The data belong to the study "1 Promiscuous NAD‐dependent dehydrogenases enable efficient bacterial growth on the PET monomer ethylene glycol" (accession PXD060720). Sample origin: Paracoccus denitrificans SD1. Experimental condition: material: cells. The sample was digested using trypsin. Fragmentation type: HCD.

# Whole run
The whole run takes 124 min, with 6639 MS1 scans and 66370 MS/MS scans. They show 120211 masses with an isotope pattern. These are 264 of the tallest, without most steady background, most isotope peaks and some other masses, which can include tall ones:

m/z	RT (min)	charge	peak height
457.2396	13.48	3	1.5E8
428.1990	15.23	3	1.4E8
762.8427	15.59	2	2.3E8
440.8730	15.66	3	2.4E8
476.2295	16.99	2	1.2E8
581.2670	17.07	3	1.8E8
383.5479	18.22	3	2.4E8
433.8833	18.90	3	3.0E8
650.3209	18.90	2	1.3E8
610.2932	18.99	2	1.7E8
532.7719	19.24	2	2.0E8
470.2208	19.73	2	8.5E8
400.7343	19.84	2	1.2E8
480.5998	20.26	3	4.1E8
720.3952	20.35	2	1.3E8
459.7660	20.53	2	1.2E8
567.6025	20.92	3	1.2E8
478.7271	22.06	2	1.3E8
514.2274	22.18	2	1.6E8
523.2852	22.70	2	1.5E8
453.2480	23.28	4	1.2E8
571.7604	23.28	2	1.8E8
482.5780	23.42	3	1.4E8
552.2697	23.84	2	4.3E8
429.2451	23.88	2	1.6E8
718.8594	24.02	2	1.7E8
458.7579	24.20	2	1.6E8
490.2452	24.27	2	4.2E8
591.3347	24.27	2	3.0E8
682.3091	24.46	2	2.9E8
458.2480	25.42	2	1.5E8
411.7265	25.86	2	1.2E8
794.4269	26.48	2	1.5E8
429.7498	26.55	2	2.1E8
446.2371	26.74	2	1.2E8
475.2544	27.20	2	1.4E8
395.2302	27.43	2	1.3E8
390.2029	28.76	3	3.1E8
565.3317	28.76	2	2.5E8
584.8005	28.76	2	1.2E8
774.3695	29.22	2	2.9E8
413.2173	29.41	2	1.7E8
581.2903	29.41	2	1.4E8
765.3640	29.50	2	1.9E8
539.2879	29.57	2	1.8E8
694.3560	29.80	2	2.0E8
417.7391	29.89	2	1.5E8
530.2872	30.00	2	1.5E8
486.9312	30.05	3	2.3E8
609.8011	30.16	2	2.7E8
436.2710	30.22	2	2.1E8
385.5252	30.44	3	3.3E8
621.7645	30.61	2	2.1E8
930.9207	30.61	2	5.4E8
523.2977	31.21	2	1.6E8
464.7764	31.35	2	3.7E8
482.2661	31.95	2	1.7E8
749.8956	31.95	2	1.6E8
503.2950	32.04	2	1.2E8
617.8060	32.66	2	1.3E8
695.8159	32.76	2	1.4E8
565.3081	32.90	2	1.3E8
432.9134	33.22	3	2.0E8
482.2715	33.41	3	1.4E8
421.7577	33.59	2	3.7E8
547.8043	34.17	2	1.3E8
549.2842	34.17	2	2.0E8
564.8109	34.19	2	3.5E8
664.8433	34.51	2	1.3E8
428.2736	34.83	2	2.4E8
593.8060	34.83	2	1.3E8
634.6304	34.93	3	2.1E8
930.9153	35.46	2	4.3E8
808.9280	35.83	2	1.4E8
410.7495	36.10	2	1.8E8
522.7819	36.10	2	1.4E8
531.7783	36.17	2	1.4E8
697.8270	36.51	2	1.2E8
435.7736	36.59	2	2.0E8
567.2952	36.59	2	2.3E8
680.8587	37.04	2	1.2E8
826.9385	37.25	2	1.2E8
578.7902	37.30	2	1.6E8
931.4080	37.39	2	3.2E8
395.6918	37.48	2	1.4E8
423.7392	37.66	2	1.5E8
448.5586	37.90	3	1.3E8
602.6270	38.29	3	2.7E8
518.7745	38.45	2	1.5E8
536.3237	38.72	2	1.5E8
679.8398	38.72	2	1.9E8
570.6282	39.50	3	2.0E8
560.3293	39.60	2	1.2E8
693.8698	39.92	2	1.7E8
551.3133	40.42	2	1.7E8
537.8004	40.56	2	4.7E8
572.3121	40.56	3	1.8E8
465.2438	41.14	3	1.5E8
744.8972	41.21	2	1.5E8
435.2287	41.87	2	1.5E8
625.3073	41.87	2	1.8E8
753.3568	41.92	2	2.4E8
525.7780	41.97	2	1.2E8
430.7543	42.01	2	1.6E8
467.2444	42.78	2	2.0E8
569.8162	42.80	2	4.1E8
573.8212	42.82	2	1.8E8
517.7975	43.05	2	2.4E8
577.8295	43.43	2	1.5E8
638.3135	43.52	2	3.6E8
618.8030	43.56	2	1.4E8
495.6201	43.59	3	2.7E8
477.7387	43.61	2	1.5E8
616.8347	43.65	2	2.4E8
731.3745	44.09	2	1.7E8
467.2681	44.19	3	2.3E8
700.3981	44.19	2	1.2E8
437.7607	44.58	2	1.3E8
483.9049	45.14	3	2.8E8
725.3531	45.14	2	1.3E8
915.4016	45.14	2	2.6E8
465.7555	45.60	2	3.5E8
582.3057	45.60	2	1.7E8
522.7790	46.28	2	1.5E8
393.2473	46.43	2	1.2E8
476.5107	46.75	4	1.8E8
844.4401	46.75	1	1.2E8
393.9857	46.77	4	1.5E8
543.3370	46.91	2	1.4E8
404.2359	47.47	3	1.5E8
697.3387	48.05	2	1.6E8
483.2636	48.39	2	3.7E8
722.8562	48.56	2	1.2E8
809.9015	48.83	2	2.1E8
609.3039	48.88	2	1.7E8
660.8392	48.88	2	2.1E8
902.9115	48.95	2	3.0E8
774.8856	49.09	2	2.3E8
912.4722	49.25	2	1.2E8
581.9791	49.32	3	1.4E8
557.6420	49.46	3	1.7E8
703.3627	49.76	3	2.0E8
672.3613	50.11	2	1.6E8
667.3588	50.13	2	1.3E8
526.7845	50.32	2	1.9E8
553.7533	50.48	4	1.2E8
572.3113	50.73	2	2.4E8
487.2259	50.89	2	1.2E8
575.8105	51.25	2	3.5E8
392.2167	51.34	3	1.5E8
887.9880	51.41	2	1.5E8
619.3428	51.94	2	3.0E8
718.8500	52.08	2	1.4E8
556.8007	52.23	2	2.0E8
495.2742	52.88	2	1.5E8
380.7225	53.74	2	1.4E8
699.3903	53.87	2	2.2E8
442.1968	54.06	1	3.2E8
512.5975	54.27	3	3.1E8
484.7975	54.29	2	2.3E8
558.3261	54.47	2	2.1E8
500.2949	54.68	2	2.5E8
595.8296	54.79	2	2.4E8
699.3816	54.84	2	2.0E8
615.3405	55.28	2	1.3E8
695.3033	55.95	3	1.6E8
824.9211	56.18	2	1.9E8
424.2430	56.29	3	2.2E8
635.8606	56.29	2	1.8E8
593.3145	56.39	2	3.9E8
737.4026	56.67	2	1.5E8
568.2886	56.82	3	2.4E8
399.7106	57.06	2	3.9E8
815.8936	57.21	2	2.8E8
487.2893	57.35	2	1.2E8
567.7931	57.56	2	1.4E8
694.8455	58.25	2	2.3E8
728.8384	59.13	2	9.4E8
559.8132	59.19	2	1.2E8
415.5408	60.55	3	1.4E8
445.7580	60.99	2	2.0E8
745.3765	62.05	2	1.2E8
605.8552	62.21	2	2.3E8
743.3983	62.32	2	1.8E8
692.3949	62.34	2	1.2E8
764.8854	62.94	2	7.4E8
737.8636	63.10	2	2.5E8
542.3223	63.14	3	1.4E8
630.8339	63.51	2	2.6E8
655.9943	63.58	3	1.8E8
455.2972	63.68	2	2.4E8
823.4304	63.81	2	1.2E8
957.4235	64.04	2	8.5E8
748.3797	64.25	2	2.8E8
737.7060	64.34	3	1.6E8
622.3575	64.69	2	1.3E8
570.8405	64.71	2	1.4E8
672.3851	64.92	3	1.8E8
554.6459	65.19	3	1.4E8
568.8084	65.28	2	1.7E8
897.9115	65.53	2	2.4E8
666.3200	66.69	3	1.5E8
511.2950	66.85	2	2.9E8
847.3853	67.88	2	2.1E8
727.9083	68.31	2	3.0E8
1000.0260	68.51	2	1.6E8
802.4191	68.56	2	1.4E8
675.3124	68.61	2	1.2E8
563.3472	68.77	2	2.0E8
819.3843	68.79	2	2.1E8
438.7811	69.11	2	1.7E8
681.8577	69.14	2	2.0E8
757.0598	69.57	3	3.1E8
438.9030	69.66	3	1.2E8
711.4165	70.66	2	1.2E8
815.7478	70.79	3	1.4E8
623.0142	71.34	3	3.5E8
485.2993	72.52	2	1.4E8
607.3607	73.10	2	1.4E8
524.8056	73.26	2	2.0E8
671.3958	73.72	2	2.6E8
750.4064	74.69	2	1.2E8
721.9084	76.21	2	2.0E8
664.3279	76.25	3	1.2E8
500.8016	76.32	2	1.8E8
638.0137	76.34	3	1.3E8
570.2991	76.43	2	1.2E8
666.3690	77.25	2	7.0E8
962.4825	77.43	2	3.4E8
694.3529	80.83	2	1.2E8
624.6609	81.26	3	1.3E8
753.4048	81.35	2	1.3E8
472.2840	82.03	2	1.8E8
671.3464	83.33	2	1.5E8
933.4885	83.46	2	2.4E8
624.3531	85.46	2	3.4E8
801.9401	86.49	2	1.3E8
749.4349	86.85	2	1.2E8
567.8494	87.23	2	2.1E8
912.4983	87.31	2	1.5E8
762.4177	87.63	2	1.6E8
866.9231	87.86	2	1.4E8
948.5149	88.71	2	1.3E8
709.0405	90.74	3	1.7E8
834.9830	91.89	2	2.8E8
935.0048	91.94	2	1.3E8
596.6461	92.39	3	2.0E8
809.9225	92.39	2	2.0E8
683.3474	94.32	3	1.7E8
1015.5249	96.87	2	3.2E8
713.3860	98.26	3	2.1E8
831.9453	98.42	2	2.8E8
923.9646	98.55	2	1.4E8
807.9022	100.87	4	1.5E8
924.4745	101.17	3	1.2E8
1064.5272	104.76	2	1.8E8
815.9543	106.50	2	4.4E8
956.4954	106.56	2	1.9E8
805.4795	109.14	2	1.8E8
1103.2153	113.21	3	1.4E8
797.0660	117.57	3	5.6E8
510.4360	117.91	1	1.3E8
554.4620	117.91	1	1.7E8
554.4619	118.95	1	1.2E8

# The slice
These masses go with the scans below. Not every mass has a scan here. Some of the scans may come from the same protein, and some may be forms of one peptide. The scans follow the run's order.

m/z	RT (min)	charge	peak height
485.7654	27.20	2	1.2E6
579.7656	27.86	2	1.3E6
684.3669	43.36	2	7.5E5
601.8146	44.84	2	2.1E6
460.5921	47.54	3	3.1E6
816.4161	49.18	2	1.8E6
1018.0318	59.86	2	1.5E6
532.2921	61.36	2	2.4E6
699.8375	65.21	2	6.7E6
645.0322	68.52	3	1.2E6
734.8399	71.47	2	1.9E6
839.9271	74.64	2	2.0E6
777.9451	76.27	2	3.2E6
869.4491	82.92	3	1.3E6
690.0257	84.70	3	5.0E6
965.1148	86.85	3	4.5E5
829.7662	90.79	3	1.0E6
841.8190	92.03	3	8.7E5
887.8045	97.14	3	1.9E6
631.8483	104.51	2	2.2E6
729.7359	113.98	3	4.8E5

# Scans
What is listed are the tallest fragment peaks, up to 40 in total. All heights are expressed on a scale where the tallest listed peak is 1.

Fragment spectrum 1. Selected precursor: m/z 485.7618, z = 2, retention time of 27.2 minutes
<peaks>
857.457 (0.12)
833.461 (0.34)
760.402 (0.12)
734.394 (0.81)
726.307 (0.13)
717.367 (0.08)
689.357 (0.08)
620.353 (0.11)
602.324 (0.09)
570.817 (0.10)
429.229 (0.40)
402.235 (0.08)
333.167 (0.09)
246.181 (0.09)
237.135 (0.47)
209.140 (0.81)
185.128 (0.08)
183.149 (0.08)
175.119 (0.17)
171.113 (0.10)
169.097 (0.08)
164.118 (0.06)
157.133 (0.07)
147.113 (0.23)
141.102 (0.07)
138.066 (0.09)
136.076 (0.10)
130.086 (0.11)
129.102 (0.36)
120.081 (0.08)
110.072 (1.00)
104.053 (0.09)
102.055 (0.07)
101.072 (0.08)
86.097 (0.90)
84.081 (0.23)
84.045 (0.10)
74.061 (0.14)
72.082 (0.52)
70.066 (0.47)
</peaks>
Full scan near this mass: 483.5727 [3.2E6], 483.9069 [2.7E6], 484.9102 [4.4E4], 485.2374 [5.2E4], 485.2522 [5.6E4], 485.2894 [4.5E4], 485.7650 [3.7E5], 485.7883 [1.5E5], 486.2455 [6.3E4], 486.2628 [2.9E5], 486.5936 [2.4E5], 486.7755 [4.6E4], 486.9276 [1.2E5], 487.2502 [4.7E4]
What each peak is: y1 +R 175.119, y5 620.353, y6 +N 734.394, y7 +V 833.461, b2 +HV 237.135, y6-NH3 717.367, b3-H2O 333.167, a2 209.140, int AL-CO 157.133, int AL 185.128, Imm-V 72.082, Imm-L/I 86.097, Imm-H 110.072, Imm-F 120.081
Sequence: HVNALFNR (99%)
Source protein: Uracil-DNA glycosylase-like domain-containing protein (Pden_2582, A1B575)

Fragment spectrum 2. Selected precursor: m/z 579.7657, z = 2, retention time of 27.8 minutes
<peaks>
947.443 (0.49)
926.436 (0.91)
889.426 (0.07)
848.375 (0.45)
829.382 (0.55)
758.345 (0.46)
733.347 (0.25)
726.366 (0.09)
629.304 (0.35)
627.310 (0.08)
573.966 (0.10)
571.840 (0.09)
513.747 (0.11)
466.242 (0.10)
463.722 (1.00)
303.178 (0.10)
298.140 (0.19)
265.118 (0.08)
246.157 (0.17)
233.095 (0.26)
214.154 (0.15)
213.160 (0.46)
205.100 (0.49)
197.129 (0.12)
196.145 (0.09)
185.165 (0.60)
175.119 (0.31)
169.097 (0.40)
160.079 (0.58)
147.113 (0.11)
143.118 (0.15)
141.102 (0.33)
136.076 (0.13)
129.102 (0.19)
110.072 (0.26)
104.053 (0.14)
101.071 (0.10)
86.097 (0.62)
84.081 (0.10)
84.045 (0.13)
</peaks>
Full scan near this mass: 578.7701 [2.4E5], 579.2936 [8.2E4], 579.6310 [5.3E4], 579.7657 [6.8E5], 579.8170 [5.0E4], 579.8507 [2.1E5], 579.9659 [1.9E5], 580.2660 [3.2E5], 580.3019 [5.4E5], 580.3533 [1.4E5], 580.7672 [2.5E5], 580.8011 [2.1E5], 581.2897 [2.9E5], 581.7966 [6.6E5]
What each peak is: y1 +R 175.119, y2 +Q 303.178, y3 +Y 466.242, y4 +Y 629.304, y5 +E 758.345, y6 +A 829.382, y7 +P 926.436, y7++ 463.722, b2 +MT 233.095, a2 205.100, int PA-CO 141.102, int PA 169.097, int PAE 298.140, Imm-E-H2O 84.045, Imm-Q 101.071, Imm-M 104.053, Imm-Y 136.076
Sequence: MTPAEYYQR (99%)
Source protein: Protocatechuate 3,4-dioxygenase, beta subunit (Pden_3493, A1B7R9)

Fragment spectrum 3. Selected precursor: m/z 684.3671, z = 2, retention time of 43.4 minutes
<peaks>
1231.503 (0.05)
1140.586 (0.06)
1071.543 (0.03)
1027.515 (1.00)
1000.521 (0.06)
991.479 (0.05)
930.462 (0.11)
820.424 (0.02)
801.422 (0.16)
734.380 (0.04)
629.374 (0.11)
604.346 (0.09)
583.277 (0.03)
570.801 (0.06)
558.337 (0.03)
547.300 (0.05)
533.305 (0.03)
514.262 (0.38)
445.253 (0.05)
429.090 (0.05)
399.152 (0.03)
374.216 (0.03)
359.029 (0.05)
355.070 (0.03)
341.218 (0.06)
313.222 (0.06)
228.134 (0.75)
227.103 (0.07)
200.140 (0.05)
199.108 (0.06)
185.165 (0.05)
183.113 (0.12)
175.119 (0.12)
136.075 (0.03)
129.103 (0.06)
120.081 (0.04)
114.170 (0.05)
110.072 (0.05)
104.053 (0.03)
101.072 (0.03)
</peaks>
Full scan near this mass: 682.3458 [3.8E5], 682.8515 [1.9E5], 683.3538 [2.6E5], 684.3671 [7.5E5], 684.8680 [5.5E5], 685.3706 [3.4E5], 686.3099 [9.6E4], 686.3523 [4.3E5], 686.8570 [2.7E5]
What each peak is: y1 +R 175.119, y3 +AQ 374.216, y4 +A 445.253, y5 +L 558.337, y6 +A 629.374, y8 +GD 801.422, y9 +E 930.462, y10 +P 1027.515, y10++ 514.262, y11++ +L 570.801, b3 +GAV 228.134, b4 +L 341.218, a2 101.072, a3 200.140, a4 313.222, int PE-CO 199.108, int PE 227.103, int PEGD 399.152
Sequence: GAVLPEGDALAAQR (99%)
Source protein: ATP-dependent helicase HrpB (Pden_0640, A1AZQ8)

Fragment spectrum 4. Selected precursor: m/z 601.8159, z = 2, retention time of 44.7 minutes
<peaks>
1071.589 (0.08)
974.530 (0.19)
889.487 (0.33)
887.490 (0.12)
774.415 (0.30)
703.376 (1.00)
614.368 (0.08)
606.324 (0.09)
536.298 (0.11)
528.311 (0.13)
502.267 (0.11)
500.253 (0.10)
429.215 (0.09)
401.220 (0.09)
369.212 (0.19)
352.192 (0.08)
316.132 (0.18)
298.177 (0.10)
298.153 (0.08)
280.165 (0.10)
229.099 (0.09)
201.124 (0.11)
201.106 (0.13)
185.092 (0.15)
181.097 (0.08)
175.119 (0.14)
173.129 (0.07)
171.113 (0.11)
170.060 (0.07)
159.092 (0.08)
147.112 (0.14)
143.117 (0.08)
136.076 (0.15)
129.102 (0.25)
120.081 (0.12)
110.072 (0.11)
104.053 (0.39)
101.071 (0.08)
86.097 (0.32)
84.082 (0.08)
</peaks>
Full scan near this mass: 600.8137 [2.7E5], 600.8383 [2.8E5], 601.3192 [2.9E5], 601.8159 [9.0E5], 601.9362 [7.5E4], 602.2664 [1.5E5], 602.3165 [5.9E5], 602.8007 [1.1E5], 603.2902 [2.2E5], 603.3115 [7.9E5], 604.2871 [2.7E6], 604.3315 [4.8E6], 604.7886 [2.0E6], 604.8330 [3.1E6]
What each peak is: y1 +K 147.112, y5 606.324, y6 +P 703.376, y6++ 352.192, y7 +A 774.415, y8 +L 887.490, y9 +S 974.530, y10 +P 1071.589, y10++ 536.298, b2 +MP 229.099, b3 +S 316.132, b4 +L 429.215, b5 +A 500.253, y1-H2O 129.102, a2 201.106, a4 401.220, int SL-CO 173.129, int PS 185.092, int SL 201.124, int PSL-H2O 280.165, int PSL 298.177, int PSLA 369.212, Imm-K-NH3 84.082, Imm-L/I 86.097, Imm-Q 101.071, Imm-M 104.053, Imm-Y 136.076
Sequence: MPSLAPPAYQK (99%)
Source protein: Uracil-DNA glycosylase-like domain-containing protein (Pden_2582, A1B575)

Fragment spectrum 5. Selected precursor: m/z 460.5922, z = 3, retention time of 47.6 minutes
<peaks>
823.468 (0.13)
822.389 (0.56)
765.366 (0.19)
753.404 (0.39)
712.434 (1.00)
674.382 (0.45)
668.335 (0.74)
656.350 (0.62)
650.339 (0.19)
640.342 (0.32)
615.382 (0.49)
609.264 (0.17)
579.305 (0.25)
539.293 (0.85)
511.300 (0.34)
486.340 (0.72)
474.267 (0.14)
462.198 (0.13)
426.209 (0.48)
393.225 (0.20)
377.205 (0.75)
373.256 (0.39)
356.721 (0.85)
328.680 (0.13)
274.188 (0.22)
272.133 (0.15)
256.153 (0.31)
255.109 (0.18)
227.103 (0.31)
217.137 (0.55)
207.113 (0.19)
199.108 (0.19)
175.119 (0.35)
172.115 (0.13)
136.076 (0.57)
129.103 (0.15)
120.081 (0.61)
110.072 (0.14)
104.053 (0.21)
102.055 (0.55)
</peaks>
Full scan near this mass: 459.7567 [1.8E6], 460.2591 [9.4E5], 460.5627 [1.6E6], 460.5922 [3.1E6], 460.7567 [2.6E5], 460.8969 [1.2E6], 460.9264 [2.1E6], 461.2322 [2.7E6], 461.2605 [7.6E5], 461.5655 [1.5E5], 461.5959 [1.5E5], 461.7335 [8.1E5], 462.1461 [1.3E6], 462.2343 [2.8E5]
What each peak is: y1 +R 175.119, y2 +V 274.188, y3 +V 373.256, y4 +L 486.340, y5 +E 615.382, y6 +P 712.434, y6++ 356.721, b2 +DR 272.133, b4 +PG 426.209, b5 +I 539.293, b6 +E 668.335, y7-H2O 823.468, b2-NH3 255.109, a5 511.300, a6 640.342, int EP-CO 199.108, int EP 227.103, Imm-E 102.055
Sequence: DRPGIEPELVVR (99%)
Source protein: UspA domain protein (Pden_0532, A1AZF0)

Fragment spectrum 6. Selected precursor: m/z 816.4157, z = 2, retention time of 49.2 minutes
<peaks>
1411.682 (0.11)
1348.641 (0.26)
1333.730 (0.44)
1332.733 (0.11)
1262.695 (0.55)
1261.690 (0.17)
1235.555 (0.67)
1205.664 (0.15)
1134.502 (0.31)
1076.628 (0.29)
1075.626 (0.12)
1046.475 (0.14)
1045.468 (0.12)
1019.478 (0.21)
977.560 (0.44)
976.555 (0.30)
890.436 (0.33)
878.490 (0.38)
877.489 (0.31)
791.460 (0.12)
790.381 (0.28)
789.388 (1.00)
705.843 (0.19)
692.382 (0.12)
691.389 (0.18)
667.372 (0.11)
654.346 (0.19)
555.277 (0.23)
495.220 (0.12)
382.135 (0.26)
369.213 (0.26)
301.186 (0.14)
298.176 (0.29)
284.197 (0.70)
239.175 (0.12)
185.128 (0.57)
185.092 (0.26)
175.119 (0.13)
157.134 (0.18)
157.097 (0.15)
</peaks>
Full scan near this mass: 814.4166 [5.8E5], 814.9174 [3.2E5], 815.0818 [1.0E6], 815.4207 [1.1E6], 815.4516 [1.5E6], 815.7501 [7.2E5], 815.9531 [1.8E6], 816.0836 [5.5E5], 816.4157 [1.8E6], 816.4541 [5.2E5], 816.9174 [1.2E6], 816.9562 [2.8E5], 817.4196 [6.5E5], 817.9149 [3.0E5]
What each peak is: y1 +R 175.119, y7 789.388, y8 +T 890.436, y9 +E 1019.478, y10 +D 1134.502, y11 +T 1235.555, y12 +I 1348.641, b2 +AL 185.128, b3 +V 284.197, a2 157.134
Sequence: ALVITDETPPAGYER (99%)
Source protein: Glu/Leu/Phe/Val dehydrogenase, dimerization region (Pden_4625, A1BAZ4)
Looks chimeric with: SPIAGEVVSVAYRPGK/2 at m/z 815.45, with b2 185.092, b3 298.176, y3 301.186, b4 369.213, b6 555.277, b7 654.346, y6 691.389, y8 877.489, y9 976.555, y10 1075.626, y12 1261.690, y13 1332.733

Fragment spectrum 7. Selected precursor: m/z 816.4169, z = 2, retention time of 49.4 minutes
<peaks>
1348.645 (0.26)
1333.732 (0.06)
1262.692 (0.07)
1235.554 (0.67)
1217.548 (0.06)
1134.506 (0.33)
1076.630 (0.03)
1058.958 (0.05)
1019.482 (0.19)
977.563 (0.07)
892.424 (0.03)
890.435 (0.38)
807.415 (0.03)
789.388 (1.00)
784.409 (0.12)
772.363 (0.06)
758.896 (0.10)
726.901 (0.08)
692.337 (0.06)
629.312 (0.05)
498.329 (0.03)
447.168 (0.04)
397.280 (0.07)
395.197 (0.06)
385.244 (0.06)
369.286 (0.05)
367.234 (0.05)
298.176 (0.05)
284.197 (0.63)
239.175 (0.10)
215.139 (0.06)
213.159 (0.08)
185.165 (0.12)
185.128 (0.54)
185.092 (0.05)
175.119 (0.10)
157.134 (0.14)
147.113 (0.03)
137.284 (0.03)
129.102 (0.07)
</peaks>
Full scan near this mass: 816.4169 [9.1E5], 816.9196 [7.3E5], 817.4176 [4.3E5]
Same precursor as scan 6 and at about the same time. Recurring here: that scan's b3, y1, y7, y8, y9, y10, y11 and y12.
What each peak is: y1 +R 175.119, y6 692.337, y7 +P 789.388, y7++ 395.197, y8 +T 890.435, y9 +E 1019.482, y10 +D 1134.506, y11 +T 1235.554, y12 +I 1348.645, b2 +AL 185.128, b3 +V 284.197, b4 +I 397.280, b5 +T 498.329, y7-NH3 772.363, y11-H2O 1217.548, a2 157.134, a4 369.286, p-H2O++ 807.415, int LV-CO 185.165, int LV 213.159, int IT 215.139, int TDET 447.168
Sequence: ALVITDETPPAGYER (99%)
Source protein: Glu/Leu/Phe/Val dehydrogenase, dimerization region (Pden_4625, A1BAZ4)

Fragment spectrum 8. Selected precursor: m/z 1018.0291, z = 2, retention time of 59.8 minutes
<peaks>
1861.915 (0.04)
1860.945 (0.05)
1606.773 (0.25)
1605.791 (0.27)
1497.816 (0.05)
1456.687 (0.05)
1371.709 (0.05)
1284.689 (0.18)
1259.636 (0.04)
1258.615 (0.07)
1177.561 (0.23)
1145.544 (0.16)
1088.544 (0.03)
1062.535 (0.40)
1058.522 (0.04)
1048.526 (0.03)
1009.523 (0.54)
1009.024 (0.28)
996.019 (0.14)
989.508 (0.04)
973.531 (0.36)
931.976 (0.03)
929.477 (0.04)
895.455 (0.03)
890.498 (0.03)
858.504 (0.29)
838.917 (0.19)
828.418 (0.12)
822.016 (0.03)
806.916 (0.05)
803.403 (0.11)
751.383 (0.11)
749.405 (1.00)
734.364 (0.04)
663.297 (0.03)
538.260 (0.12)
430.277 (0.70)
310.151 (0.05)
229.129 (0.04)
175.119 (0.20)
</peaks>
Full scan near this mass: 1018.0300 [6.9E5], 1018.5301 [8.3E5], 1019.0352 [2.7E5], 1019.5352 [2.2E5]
What each peak is: -
Sequence: unidentified

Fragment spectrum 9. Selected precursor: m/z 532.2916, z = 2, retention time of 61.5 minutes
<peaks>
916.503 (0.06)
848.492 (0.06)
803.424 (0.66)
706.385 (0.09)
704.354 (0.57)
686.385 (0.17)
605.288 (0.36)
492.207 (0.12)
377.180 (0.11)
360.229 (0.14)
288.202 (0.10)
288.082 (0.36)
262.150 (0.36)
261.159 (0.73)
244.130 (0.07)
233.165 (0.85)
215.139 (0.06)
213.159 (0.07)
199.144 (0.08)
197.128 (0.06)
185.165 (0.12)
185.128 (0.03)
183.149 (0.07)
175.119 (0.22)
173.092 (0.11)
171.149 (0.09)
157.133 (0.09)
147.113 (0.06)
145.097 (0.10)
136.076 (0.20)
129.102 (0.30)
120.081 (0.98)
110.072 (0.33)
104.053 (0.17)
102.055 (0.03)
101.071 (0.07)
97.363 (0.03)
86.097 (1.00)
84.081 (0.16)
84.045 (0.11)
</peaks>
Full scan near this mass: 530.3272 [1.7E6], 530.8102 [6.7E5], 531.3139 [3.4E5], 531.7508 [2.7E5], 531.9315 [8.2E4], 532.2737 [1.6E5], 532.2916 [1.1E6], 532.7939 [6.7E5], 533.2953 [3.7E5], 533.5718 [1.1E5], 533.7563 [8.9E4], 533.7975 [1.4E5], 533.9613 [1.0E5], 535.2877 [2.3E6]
What each peak is: y1 +R 175.119, y2 +S 262.150, y3 +D 377.180, y4 +D 492.207, y5 +L 605.288, y6 +V 704.354, y7 +V 803.424, y8 +L 916.503, b2 +FL 261.159, b3 +V 360.229, a2 233.165, int VV-CO 171.149, int LV-CO 185.165, int VV 199.144, int LV 213.159, Imm-L/I 86.097, Imm-F 120.081
Sequence: FLVVLDDSR (99%)
Source protein: UspA domain protein (Pden_0532, A1AZF0)

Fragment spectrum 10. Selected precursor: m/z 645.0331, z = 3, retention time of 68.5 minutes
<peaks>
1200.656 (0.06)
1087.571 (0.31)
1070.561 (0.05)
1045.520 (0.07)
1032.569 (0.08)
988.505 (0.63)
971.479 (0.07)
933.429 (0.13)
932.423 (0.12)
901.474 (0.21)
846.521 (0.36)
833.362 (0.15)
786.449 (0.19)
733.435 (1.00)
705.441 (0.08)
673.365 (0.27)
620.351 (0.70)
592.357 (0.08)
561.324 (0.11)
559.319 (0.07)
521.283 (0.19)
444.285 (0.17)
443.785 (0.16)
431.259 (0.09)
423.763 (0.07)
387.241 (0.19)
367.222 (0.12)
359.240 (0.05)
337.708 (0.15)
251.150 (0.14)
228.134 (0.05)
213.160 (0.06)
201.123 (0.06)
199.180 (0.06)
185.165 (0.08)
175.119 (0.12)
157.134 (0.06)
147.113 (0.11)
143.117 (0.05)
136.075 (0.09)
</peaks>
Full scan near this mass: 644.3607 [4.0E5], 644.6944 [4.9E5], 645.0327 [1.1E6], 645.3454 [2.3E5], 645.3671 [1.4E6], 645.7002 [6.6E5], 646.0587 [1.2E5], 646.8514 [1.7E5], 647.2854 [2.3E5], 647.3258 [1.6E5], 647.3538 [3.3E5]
What each peak is: y1 +K 147.113, y4 +NAV 431.259, y5 +Q 559.319, y6 +N 673.365, y7 +L 786.449, y8 +D 901.474, y9 +S 988.505, y10 +V 1087.571, y11 +I 1200.656, b2 +LH 251.150, b6 521.283, b7 +V 620.351, b8 +L 733.435, b8++ 367.222, b9 +I 846.521, b9++ 423.763, y9-NH3 971.479, a7 592.357, a8 705.441, int VL-CO 185.165, int VL 213.160, int LN 228.134
Sequence: LHAAGAVLIVSDLNQNAVK (99%)
Source protein: Glu/Leu/Phe/Val dehydrogenase, dimerization region (Pden_4625, A1BAZ4)

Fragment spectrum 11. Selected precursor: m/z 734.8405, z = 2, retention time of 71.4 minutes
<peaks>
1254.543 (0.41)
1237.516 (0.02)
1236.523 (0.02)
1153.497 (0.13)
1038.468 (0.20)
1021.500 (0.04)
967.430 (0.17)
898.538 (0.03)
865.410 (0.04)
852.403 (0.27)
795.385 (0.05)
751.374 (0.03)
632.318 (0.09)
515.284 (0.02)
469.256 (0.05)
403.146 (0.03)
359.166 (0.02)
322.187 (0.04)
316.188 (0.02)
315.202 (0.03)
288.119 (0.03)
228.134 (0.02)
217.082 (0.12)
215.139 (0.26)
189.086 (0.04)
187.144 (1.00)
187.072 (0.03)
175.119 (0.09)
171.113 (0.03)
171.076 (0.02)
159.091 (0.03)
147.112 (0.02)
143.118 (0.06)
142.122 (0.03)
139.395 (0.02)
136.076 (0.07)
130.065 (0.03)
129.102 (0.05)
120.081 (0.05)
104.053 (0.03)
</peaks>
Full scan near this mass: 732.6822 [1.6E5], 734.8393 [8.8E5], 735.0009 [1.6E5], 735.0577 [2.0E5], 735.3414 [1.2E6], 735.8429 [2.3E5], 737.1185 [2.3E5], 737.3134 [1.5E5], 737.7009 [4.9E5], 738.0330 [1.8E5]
What each peak is: y1 +R 175.119, y2 +F 322.187, y3 +F 469.256, y4 +Y 632.318, y5 +Y 795.385, y6 +G 852.403, y7 +D 967.430, y8 +A 1038.468, y9 +D 1153.497, y10 +T 1254.543, b2 +TI 215.139, b3 +T 316.188, y10-H2O 1236.523, y10-NH3 1237.516, a2 187.144, int DA 187.072, int TD-CO 189.086, int TD 217.082, int TDA 288.119, int TDAD 403.146, Imm-F 120.081, Imm-Y 136.076
Sequence: TITDADGYYFFR (99%)
Source protein: Protocatechuate 3,4-dioxygenase, beta subunit (Pden_3493, A1B7R9)

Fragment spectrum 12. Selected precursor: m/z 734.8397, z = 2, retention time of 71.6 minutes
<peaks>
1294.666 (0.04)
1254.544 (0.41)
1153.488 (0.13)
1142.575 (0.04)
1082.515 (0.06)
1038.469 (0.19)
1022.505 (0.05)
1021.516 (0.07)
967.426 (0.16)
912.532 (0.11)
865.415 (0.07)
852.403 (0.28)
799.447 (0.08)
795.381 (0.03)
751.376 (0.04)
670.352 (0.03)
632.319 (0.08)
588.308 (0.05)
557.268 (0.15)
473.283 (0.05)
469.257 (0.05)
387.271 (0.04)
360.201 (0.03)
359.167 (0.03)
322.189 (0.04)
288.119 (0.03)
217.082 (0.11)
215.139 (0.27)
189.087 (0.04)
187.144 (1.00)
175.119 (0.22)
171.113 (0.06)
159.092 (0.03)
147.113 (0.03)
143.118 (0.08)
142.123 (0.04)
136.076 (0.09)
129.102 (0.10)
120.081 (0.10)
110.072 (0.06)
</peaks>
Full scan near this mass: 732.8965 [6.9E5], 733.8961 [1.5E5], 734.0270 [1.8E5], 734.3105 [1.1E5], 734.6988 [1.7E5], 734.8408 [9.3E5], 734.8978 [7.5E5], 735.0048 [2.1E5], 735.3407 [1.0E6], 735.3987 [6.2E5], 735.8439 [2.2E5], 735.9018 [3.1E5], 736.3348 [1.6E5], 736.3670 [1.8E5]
Same precursor as scan 11 and at about the same time. Recurring here: that scan's y3, y4, y5, y6, y7, y8, y9 and y10.
What each peak is: y1 +R 175.119, y2 +F 322.189, y3 +F 469.257, y4 +Y 632.319, y5 +Y 795.381, y6 +G 852.403, y7 +D 967.426, y8 +A 1038.469, y9 +D 1153.488, y10 +T 1254.544, b2 +TI 215.139, a2 187.144, int TD-CO 189.087, int TD 217.082, int TDA 288.119, Imm-F 120.081, Imm-Y 136.076
Sequence: TITDADGYYFFR (99%)
Source protein: Protocatechuate 3,4-dioxygenase, beta subunit (Pden_3493, A1B7R9)
Looks chimeric with: AVRDDLPWELVR/2 at m/z 734.90, with b2 171.113, y3 387.271, b5 557.268, b6 670.352, y6 799.447, y7 912.532

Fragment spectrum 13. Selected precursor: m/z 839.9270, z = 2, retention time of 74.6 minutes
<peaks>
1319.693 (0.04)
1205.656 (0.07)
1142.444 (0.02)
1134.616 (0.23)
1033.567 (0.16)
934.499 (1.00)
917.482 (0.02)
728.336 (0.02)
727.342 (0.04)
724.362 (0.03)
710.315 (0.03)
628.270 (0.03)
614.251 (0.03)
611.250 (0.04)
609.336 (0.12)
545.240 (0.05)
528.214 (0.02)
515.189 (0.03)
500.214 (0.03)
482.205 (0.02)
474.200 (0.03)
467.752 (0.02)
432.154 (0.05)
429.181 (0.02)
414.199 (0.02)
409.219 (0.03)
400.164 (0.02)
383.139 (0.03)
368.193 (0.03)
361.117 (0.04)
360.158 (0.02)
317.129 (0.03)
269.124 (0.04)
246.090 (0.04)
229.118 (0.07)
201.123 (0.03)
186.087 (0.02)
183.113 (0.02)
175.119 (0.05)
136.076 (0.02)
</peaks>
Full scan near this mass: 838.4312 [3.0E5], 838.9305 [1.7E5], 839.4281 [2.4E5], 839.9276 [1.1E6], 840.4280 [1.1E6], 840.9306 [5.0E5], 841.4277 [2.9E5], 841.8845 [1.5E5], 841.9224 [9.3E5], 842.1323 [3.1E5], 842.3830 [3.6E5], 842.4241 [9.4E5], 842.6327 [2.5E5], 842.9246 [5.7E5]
What each peak is: y1 +R 175.119, y3 +AY 409.219, y5 +SI 609.336, y6 +D 724.362, y8 +PL 934.499, y8++ 467.752, y9 +V 1033.567, y10 +T 1134.616, y11 +A 1205.656, y12 +N 1319.693, b2 +LD 229.118, b3 +M 360.158, b4 +N 474.200, b5 +A 545.240, b5-NH3 528.214, b6-H2O 628.270, b7-H2O 727.342, b7-NH3 728.336, a2 201.123, int NA 186.087, int MN 246.090, int MNA 317.129, int DMN 361.117, int DMNA 432.154, Imm-Y 136.076
Sequence: LDMNATVPLDSIAYR (99%)
Source protein: Protocatechuate 3,4-dioxygenase, beta subunit (Pden_3493, A1B7R9)

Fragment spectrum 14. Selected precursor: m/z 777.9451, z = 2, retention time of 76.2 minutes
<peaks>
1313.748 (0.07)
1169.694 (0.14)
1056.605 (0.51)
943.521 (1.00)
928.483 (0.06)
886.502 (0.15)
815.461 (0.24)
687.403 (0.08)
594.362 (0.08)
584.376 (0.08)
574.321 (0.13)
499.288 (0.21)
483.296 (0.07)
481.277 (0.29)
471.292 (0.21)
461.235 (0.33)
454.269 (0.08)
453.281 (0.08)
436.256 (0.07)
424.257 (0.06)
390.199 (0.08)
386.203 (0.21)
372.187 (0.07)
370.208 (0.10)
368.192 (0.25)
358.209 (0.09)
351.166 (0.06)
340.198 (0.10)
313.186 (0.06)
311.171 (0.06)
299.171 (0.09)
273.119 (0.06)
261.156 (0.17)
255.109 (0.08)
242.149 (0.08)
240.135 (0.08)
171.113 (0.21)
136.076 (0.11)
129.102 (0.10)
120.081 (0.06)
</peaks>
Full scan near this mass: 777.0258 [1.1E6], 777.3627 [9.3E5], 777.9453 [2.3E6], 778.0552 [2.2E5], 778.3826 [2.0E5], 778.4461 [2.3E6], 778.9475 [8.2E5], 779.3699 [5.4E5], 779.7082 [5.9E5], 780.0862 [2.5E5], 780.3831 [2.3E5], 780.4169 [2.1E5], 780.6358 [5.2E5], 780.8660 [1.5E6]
What each peak is: y2 +NK 261.156, y3 +E 390.199, y4 +A 461.235, y5 +I 574.321, y6 +L 687.403, y8 +GA 815.461, y9 +A 886.502, y10 +G 943.521, y11 +I 1056.605, y12 +L 1169.694, y14 +GS 1313.748, b2 +IG 171.113, b3 +A 242.149, b4 +G 299.171, b5 +S 386.203, b6 +L 499.288, y1-H2O 129.102, y3-H2O 372.187, b5-H2O 368.192, b6-H2O 481.277, b7-H2O 594.362, a5 358.209, a6 471.292, int GAGS 273.119, int AGAL 313.186
Sequence: IGAGSLIGAGALIAENK (99%)
Source protein: Transferase hexapeptide protein (Pden_3937, A1B909)

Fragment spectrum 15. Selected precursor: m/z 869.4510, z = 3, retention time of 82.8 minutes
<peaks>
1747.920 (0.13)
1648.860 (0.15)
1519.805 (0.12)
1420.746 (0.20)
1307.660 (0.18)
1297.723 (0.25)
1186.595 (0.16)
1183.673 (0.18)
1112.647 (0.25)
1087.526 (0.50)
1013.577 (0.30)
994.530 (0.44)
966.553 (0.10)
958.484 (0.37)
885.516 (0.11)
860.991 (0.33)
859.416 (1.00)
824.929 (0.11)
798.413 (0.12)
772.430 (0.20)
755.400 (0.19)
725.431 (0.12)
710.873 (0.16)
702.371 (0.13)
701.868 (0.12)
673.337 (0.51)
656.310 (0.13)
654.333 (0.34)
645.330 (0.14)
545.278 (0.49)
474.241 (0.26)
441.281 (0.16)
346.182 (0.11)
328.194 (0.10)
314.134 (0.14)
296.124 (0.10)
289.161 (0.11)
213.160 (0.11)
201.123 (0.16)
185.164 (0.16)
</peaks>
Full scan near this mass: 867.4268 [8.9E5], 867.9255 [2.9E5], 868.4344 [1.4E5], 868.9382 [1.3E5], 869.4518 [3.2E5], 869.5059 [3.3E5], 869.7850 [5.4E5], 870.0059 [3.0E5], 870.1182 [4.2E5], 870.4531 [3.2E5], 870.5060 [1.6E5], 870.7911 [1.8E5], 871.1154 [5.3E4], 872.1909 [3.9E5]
What each peak is: y3 +GGR 289.161, y5 +NA 474.241, y6 +A 545.278, y7 +Q 673.337, y8 +W 859.416, y9 +V 958.484, y10 +E 1087.526, y11 +V 1186.595, b2 +VL 213.160, b7 798.413, b9 +PV 994.530, b12 +PDT 1307.660, b12++ 654.333, b13 +L 1420.746, b13++ 710.873, b14 +V 1519.805, b15 +E 1648.860, b15++ 824.929, b16 +V 1747.920, y7-NH3 656.310, b12-H2O++ 645.330, b13-H2O++ 701.868, a2 185.164, int PDT-H2O 296.124, int PDT 314.134, b13-H2O++ iso1 702.371
Sequence: VLDENARPVPDTLVEVWQANAGGR (99%)
Source protein: Protocatechuate 3,4-dioxygenase, beta subunit (Pden_3493, A1B7R9)

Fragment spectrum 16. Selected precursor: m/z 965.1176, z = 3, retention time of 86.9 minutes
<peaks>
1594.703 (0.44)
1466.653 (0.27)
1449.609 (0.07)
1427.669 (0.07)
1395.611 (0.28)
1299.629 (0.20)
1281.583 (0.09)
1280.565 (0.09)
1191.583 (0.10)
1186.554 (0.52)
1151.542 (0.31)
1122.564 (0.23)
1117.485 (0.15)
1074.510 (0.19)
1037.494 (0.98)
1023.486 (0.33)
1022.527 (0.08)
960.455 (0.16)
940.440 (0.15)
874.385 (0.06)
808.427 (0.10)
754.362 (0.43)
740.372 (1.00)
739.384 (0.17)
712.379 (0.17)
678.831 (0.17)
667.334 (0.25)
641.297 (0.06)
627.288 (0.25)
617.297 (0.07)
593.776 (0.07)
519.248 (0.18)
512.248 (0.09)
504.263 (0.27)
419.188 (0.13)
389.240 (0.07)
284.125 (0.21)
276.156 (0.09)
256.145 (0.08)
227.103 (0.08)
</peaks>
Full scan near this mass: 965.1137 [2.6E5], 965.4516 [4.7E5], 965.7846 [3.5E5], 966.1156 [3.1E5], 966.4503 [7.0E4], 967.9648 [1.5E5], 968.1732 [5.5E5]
What each peak is: -
Sequence: none found

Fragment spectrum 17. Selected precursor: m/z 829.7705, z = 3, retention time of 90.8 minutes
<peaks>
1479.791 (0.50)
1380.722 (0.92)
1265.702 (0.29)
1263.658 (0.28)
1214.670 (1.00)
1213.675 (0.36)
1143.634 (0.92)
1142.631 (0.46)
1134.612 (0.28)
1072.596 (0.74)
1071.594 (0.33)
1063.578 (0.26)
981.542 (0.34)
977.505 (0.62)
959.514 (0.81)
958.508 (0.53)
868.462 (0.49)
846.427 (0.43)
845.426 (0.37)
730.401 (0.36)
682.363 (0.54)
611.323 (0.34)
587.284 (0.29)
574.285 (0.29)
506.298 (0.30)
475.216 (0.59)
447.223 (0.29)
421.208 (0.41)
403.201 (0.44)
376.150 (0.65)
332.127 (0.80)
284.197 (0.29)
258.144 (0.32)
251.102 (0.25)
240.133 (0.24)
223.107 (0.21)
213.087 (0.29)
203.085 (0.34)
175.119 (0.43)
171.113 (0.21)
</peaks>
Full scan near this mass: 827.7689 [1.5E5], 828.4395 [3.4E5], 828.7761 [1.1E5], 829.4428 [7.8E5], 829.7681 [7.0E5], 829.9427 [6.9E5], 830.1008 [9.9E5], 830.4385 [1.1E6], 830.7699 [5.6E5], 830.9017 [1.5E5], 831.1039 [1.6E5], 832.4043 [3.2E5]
What each peak is: y1 +R 175.119, y5 611.323, y6 +A 682.363, y8 +SV 868.462, y9 +I 981.542, y13 1265.702, y14 +N(deam) 1380.722, y15 +V 1479.791, y19++ 977.505, b2 +GI 171.113, b3 +S 258.144, b4 +Y 421.208, b3-H2O 240.133, b4-H2O 403.201, int GII 284.197, int PDY 376.150, int PDYV 475.216, int PDYVV 574.285
Sequence: GISYLPDYVVN(deam)GGGIISVAGEIHR (98%)
Source protein: Glu/Leu/Phe/Val dehydrogenase, dimerization region (Pden_4625, A1BAZ4)

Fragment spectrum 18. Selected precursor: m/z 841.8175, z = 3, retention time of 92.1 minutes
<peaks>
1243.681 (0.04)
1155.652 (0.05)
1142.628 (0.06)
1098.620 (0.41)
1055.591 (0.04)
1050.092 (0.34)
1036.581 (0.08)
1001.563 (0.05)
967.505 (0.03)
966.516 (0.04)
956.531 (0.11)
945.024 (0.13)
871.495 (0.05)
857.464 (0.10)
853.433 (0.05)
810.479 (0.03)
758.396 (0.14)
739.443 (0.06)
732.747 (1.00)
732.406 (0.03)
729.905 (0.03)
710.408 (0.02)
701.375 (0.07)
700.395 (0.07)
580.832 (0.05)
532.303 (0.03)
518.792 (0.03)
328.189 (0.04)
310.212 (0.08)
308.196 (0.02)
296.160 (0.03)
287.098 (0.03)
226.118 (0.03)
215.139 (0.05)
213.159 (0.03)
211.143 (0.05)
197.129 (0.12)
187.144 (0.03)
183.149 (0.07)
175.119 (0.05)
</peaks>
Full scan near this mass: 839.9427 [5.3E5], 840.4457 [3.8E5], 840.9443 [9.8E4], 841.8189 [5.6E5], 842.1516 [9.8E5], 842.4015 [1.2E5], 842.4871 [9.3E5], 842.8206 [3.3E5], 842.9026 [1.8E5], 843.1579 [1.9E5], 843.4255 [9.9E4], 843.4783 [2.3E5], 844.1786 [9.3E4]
What each peak is: y1 +R 175.119, y7 739.443, y8 +A 810.479, y10 +PE 1036.581, y10++ 518.792, y16++ 871.495, y17++ +F 945.024, y18++ +I 1001.563, y19++ +P 1050.092, y20++ +P 1098.620, y20+++ 732.747, b2 +IT 215.139, b2-H2O 197.129, b3-H2O 310.212, a2 187.144, int LP-CO 183.149, int LP 211.143, int QP 226.118, int LPP 308.196
Sequence: ITLPPIFQRPPVQPEAPIASPVR (90%)
Source protein: ErfK/YbiS/YcfS/YnhG family protein (Pden_0649, A1AZR7)

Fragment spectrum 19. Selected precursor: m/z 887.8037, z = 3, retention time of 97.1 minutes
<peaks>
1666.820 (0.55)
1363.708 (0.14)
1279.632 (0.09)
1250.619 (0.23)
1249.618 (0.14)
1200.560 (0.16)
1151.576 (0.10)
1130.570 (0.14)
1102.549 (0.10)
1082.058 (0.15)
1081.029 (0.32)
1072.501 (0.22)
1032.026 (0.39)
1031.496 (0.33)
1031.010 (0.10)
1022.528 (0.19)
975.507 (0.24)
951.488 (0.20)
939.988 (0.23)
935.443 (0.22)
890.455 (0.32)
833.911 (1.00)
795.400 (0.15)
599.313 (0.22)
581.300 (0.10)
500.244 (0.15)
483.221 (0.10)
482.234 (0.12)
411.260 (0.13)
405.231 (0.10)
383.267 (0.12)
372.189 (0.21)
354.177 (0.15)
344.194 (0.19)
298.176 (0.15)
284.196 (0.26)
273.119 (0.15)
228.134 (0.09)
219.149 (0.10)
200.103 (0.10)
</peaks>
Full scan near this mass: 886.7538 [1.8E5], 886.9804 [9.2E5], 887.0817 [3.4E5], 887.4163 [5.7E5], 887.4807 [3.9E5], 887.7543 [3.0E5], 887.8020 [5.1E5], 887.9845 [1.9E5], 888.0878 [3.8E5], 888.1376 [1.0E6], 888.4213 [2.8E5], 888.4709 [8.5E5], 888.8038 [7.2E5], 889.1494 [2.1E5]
What each peak is: y3 +VMR 405.231, y9 935.443, y10 +H 1072.501, y11 +Q 1200.560, y16 1666.820, y16++ 833.911, y17++ +I 890.455, y18++ +V 939.988, y19++ +A 975.507, b4 273.119, b5 +V 372.189, b6 +Q 500.244, b7 +V 599.313, b5-H2O 354.177, b6-H2O 482.234, b6-NH3 483.221, b7-H2O 581.300, a5 344.194, int VQ 228.134, int VLA 284.196, int VLAV 383.267
Sequence: TGGGVQVLAVIPANAIQHGMGVADVMR (90%)
Source protein: UspA domain protein (Pden_0532, A1AZF0)

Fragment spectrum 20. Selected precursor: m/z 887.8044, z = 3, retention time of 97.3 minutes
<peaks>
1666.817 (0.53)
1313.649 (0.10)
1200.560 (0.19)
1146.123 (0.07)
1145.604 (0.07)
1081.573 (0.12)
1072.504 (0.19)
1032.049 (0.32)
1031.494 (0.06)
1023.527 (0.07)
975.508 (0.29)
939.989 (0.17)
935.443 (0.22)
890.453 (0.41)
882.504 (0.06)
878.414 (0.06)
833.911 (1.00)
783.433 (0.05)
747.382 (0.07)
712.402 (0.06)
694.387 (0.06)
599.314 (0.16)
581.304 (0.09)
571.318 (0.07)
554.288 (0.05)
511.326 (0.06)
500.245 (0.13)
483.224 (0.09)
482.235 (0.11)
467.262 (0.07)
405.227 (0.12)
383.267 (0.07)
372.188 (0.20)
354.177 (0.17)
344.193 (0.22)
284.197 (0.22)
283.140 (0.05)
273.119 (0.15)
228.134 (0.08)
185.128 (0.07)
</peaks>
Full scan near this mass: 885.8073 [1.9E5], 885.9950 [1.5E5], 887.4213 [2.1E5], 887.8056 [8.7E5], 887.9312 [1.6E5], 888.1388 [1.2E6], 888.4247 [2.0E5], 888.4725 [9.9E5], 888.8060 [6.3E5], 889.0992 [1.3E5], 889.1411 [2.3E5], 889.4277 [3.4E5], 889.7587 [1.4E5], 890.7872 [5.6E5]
The same precursor as scan 19 and at about the same time. Recurring here: that scan's y9, y10, y11, y16, y16++, y17++, y18++ and y19++.
What each peak is: y3 +VMR 405.227, y7 747.382, y8 +M 878.414, y9 +G 935.443, y10 +H 1072.504, y11 +Q 1200.560, y12 +I 1313.649, y16 1666.817, y16++ 833.911, y17++ +I 890.453, y18++ +V 939.989, y19++ +A 975.508, y20++ +L 1032.049, y21++ +V 1081.573, y22++ +Q 1145.604, b4 273.119, b5 +V 372.188, b6 +Q 500.245, b7 +V 599.314, b8 +L 712.402, b9 +A 783.433, b10 +V 882.504, y20-NH3++ 1023.527, b5-H2O 354.177, b6-H2O 482.235, b6-NH3 483.224, b7-H2O 581.304, b8-H2O 694.387, a5 344.193, a7 571.318, int LA 185.128, int VQ 228.134, int PAN 283.140, int VLA 284.197, int VLAV 383.267, int PANAI 467.262
Sequence: TGGGVQVLAVIPANAIQHGMGVADVMR (99%)
Source protein: UspA domain protein (Pden_0532, A1AZF0)

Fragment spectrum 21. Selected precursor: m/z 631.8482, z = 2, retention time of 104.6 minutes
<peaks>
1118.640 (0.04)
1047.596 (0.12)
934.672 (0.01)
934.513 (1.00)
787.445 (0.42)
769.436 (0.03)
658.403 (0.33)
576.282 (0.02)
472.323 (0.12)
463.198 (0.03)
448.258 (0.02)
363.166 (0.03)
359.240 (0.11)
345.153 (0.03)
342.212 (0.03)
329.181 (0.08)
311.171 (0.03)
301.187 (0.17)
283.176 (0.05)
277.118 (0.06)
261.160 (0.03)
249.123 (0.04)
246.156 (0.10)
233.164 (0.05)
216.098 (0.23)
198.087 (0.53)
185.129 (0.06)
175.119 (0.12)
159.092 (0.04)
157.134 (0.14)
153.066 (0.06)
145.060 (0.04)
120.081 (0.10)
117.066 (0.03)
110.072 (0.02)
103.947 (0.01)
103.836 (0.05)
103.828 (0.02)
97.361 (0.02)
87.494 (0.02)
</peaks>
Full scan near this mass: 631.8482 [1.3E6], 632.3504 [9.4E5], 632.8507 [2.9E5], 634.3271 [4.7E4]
What each peak is: y1 +R 175.119, y2 +A 246.156, y3 +L 359.240, y4 +L 472.323, y5 +W 658.403, y6 +E 787.445, y7 +F 934.513, y8 +I 1047.596, y9 +A 1118.640, b2 +GS 145.060, b3 +A 216.098, b4 +I 329.181, y3-NH3 342.212, y6-H2O 769.436, b3-H2O 198.087, b4-H2O 311.171, a2 117.066, a4 301.187, int AI-CO 157.134, int AI 185.129, int IF-CO 233.164, int FE-CO 249.123, int IF 261.160, int FE 277.118, int FEW 463.198, int IFEW 576.282, Imm-F 120.081, Imm-W 159.092
Sequence: GSAIFEWLLAR (99%)
Source protein: Uracil-DNA glycosylase-like domain-containing protein (Pden_2582, A1B575)

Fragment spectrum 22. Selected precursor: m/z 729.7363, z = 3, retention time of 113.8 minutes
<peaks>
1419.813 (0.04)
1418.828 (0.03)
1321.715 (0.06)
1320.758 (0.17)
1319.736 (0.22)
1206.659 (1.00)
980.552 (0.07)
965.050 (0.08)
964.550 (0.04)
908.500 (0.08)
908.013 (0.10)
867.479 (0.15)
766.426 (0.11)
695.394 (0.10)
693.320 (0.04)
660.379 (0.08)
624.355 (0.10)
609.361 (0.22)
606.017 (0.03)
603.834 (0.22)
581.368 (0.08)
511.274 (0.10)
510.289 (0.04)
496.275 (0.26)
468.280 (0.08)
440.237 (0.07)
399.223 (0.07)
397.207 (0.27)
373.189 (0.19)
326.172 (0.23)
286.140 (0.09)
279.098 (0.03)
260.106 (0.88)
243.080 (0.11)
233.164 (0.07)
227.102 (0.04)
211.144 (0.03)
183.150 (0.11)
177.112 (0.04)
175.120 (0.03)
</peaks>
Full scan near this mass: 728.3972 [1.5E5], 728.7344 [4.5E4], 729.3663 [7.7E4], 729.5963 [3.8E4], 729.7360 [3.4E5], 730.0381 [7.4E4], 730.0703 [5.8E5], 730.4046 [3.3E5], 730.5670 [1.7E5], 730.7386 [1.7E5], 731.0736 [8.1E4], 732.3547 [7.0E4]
What each peak is: y1 +R 175.120, y4 +AHG 440.237, y5 +A 511.274, y6 +L 624.355, y7 +A 695.394, y8 +A 766.426, y9 +T 867.479, y10 +L 980.552, y12 +PE 1206.659, y12++ 603.834, y13 +L 1319.736, y13++ 660.379, y14 +V 1418.828, y18++ 908.013, y19++ +L 964.550, b2 +MQ 260.106, b3 +L 373.189, b2-NH3 243.080, int LP-CO 183.150, int LP 211.144, int PE 227.102, int DAV 286.140, int PID 326.172, int PIDA 397.207, int IDAV 399.223, int PIDAV 496.275, int PIDAVL 609.361, y19++ iso1 965.050
Sequence: MQLPIDAVLPELTAALAAHGR (99%)
Source protein: ATP-dependent helicase HrpB (Pden_0640, A1AZQ8)

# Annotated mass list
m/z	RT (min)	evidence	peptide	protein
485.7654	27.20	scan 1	HVNALFNR	Uracil-DNA glycosylase-like domain-containing protein (A1B575)
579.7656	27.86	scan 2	MTPAEYYQR	Protocatechuate 3,4-dioxygenase, beta subunit (A1B7R9)
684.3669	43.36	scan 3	GAVLPEGDALAAQR	ATP-dependent helicase HrpB (A1AZQ8)
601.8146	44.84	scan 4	MPSLAPPAYQK	Uracil-DNA glycosylase-like domain-containing protein (A1B575)
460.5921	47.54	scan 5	DRPGIEPELVVR	UspA domain protein (A1AZF0)
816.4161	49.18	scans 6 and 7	ALVITDETPPAGYER	Glu/Leu/Phe/Val dehydrogenase, dimerization region (A1BAZ4)
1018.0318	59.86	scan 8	unlabelled	-
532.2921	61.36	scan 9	FLVVLDDSR	UspA domain protein (A1AZF0)
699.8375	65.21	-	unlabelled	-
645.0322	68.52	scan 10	LHAAGAVLIVSDLNQNAVK	Glu/Leu/Phe/Val dehydrogenase, dimerization region (A1BAZ4)
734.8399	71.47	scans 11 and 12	TITDADGYYFFR	Protocatechuate 3,4-dioxygenase, beta subunit (A1B7R9)
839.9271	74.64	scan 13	LDMNATVPLDSIAYR	Protocatechuate 3,4-dioxygenase, beta subunit (A1B7R9)
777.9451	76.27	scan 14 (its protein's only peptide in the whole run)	IGAGSLIGAGALIAENK	Transferase hexapeptide protein (A1B909) (rests on one peptide)
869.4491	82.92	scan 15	VLDENARPVPDTLVEVWQANAGGR	Protocatechuate 3,4-dioxygenase, beta subunit (A1B7R9)
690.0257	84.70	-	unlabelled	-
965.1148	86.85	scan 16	unlabelled	-
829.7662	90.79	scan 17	GISYLPDYVVN(deam)GGGIISVAGEIHR	Glu/Leu/Phe/Val dehydrogenase, dimerization region (A1BAZ4)
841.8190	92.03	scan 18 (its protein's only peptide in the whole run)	ITLPPIFQRPPVQPEAPIASPVR	ErfK/YbiS/YcfS/YnhG family protein (A1AZR7) (rests on one peptide)
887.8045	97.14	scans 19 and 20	TGGGVQVLAVIPANAIQHGMGVADVMR	UspA domain protein (A1AZF0)
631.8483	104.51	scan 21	GSAIFEWLLAR	Uracil-DNA glycosylase-like domain-containing protein (A1B575)
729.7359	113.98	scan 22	MQLPIDAVLPELTAALAAHGR	ATP-dependent helicase HrpB (A1AZQ8)

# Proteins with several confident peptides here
- Scans 1, 4 and 21: 3 peptides of Uracil-DNA glycosylase-like domain-containing protein (Pden_2582, A1B575). These scans cover residues 33-40, 100-110 and 140-150 of its 171 residues.
- Scans 2, 11, 12, 13 and 15: 4 peptides of Protocatechuate 3,4-dioxygenase, beta subunit (Pden_3493, A1B7R9). These scans cover residues 1-9, 82-105, 127-138 and 206-220 of its 240 residues.
- Scans 3 and 22: 2 peptides of ATP-dependent helicase HrpB (Pden_0640, A1AZQ8). These scans cover residues 1-21 and 524-537 of its 802 residues.
- Scans 5, 9, 19 and 20: 3 peptides of UspA domain protein (Pden_0532, A1AZF0). These scans cover residues 4-12, 28-54 and 74-85 of its 151 residues.
- Scans 6, 7, 10 and 17: 3 peptides of Glu/Leu/Phe/Val dehydrogenase, dimerization region (Pden_4625, A1BAZ4). These scans cover residues 2-16, 194-212 and 279-302 of its 355 residues.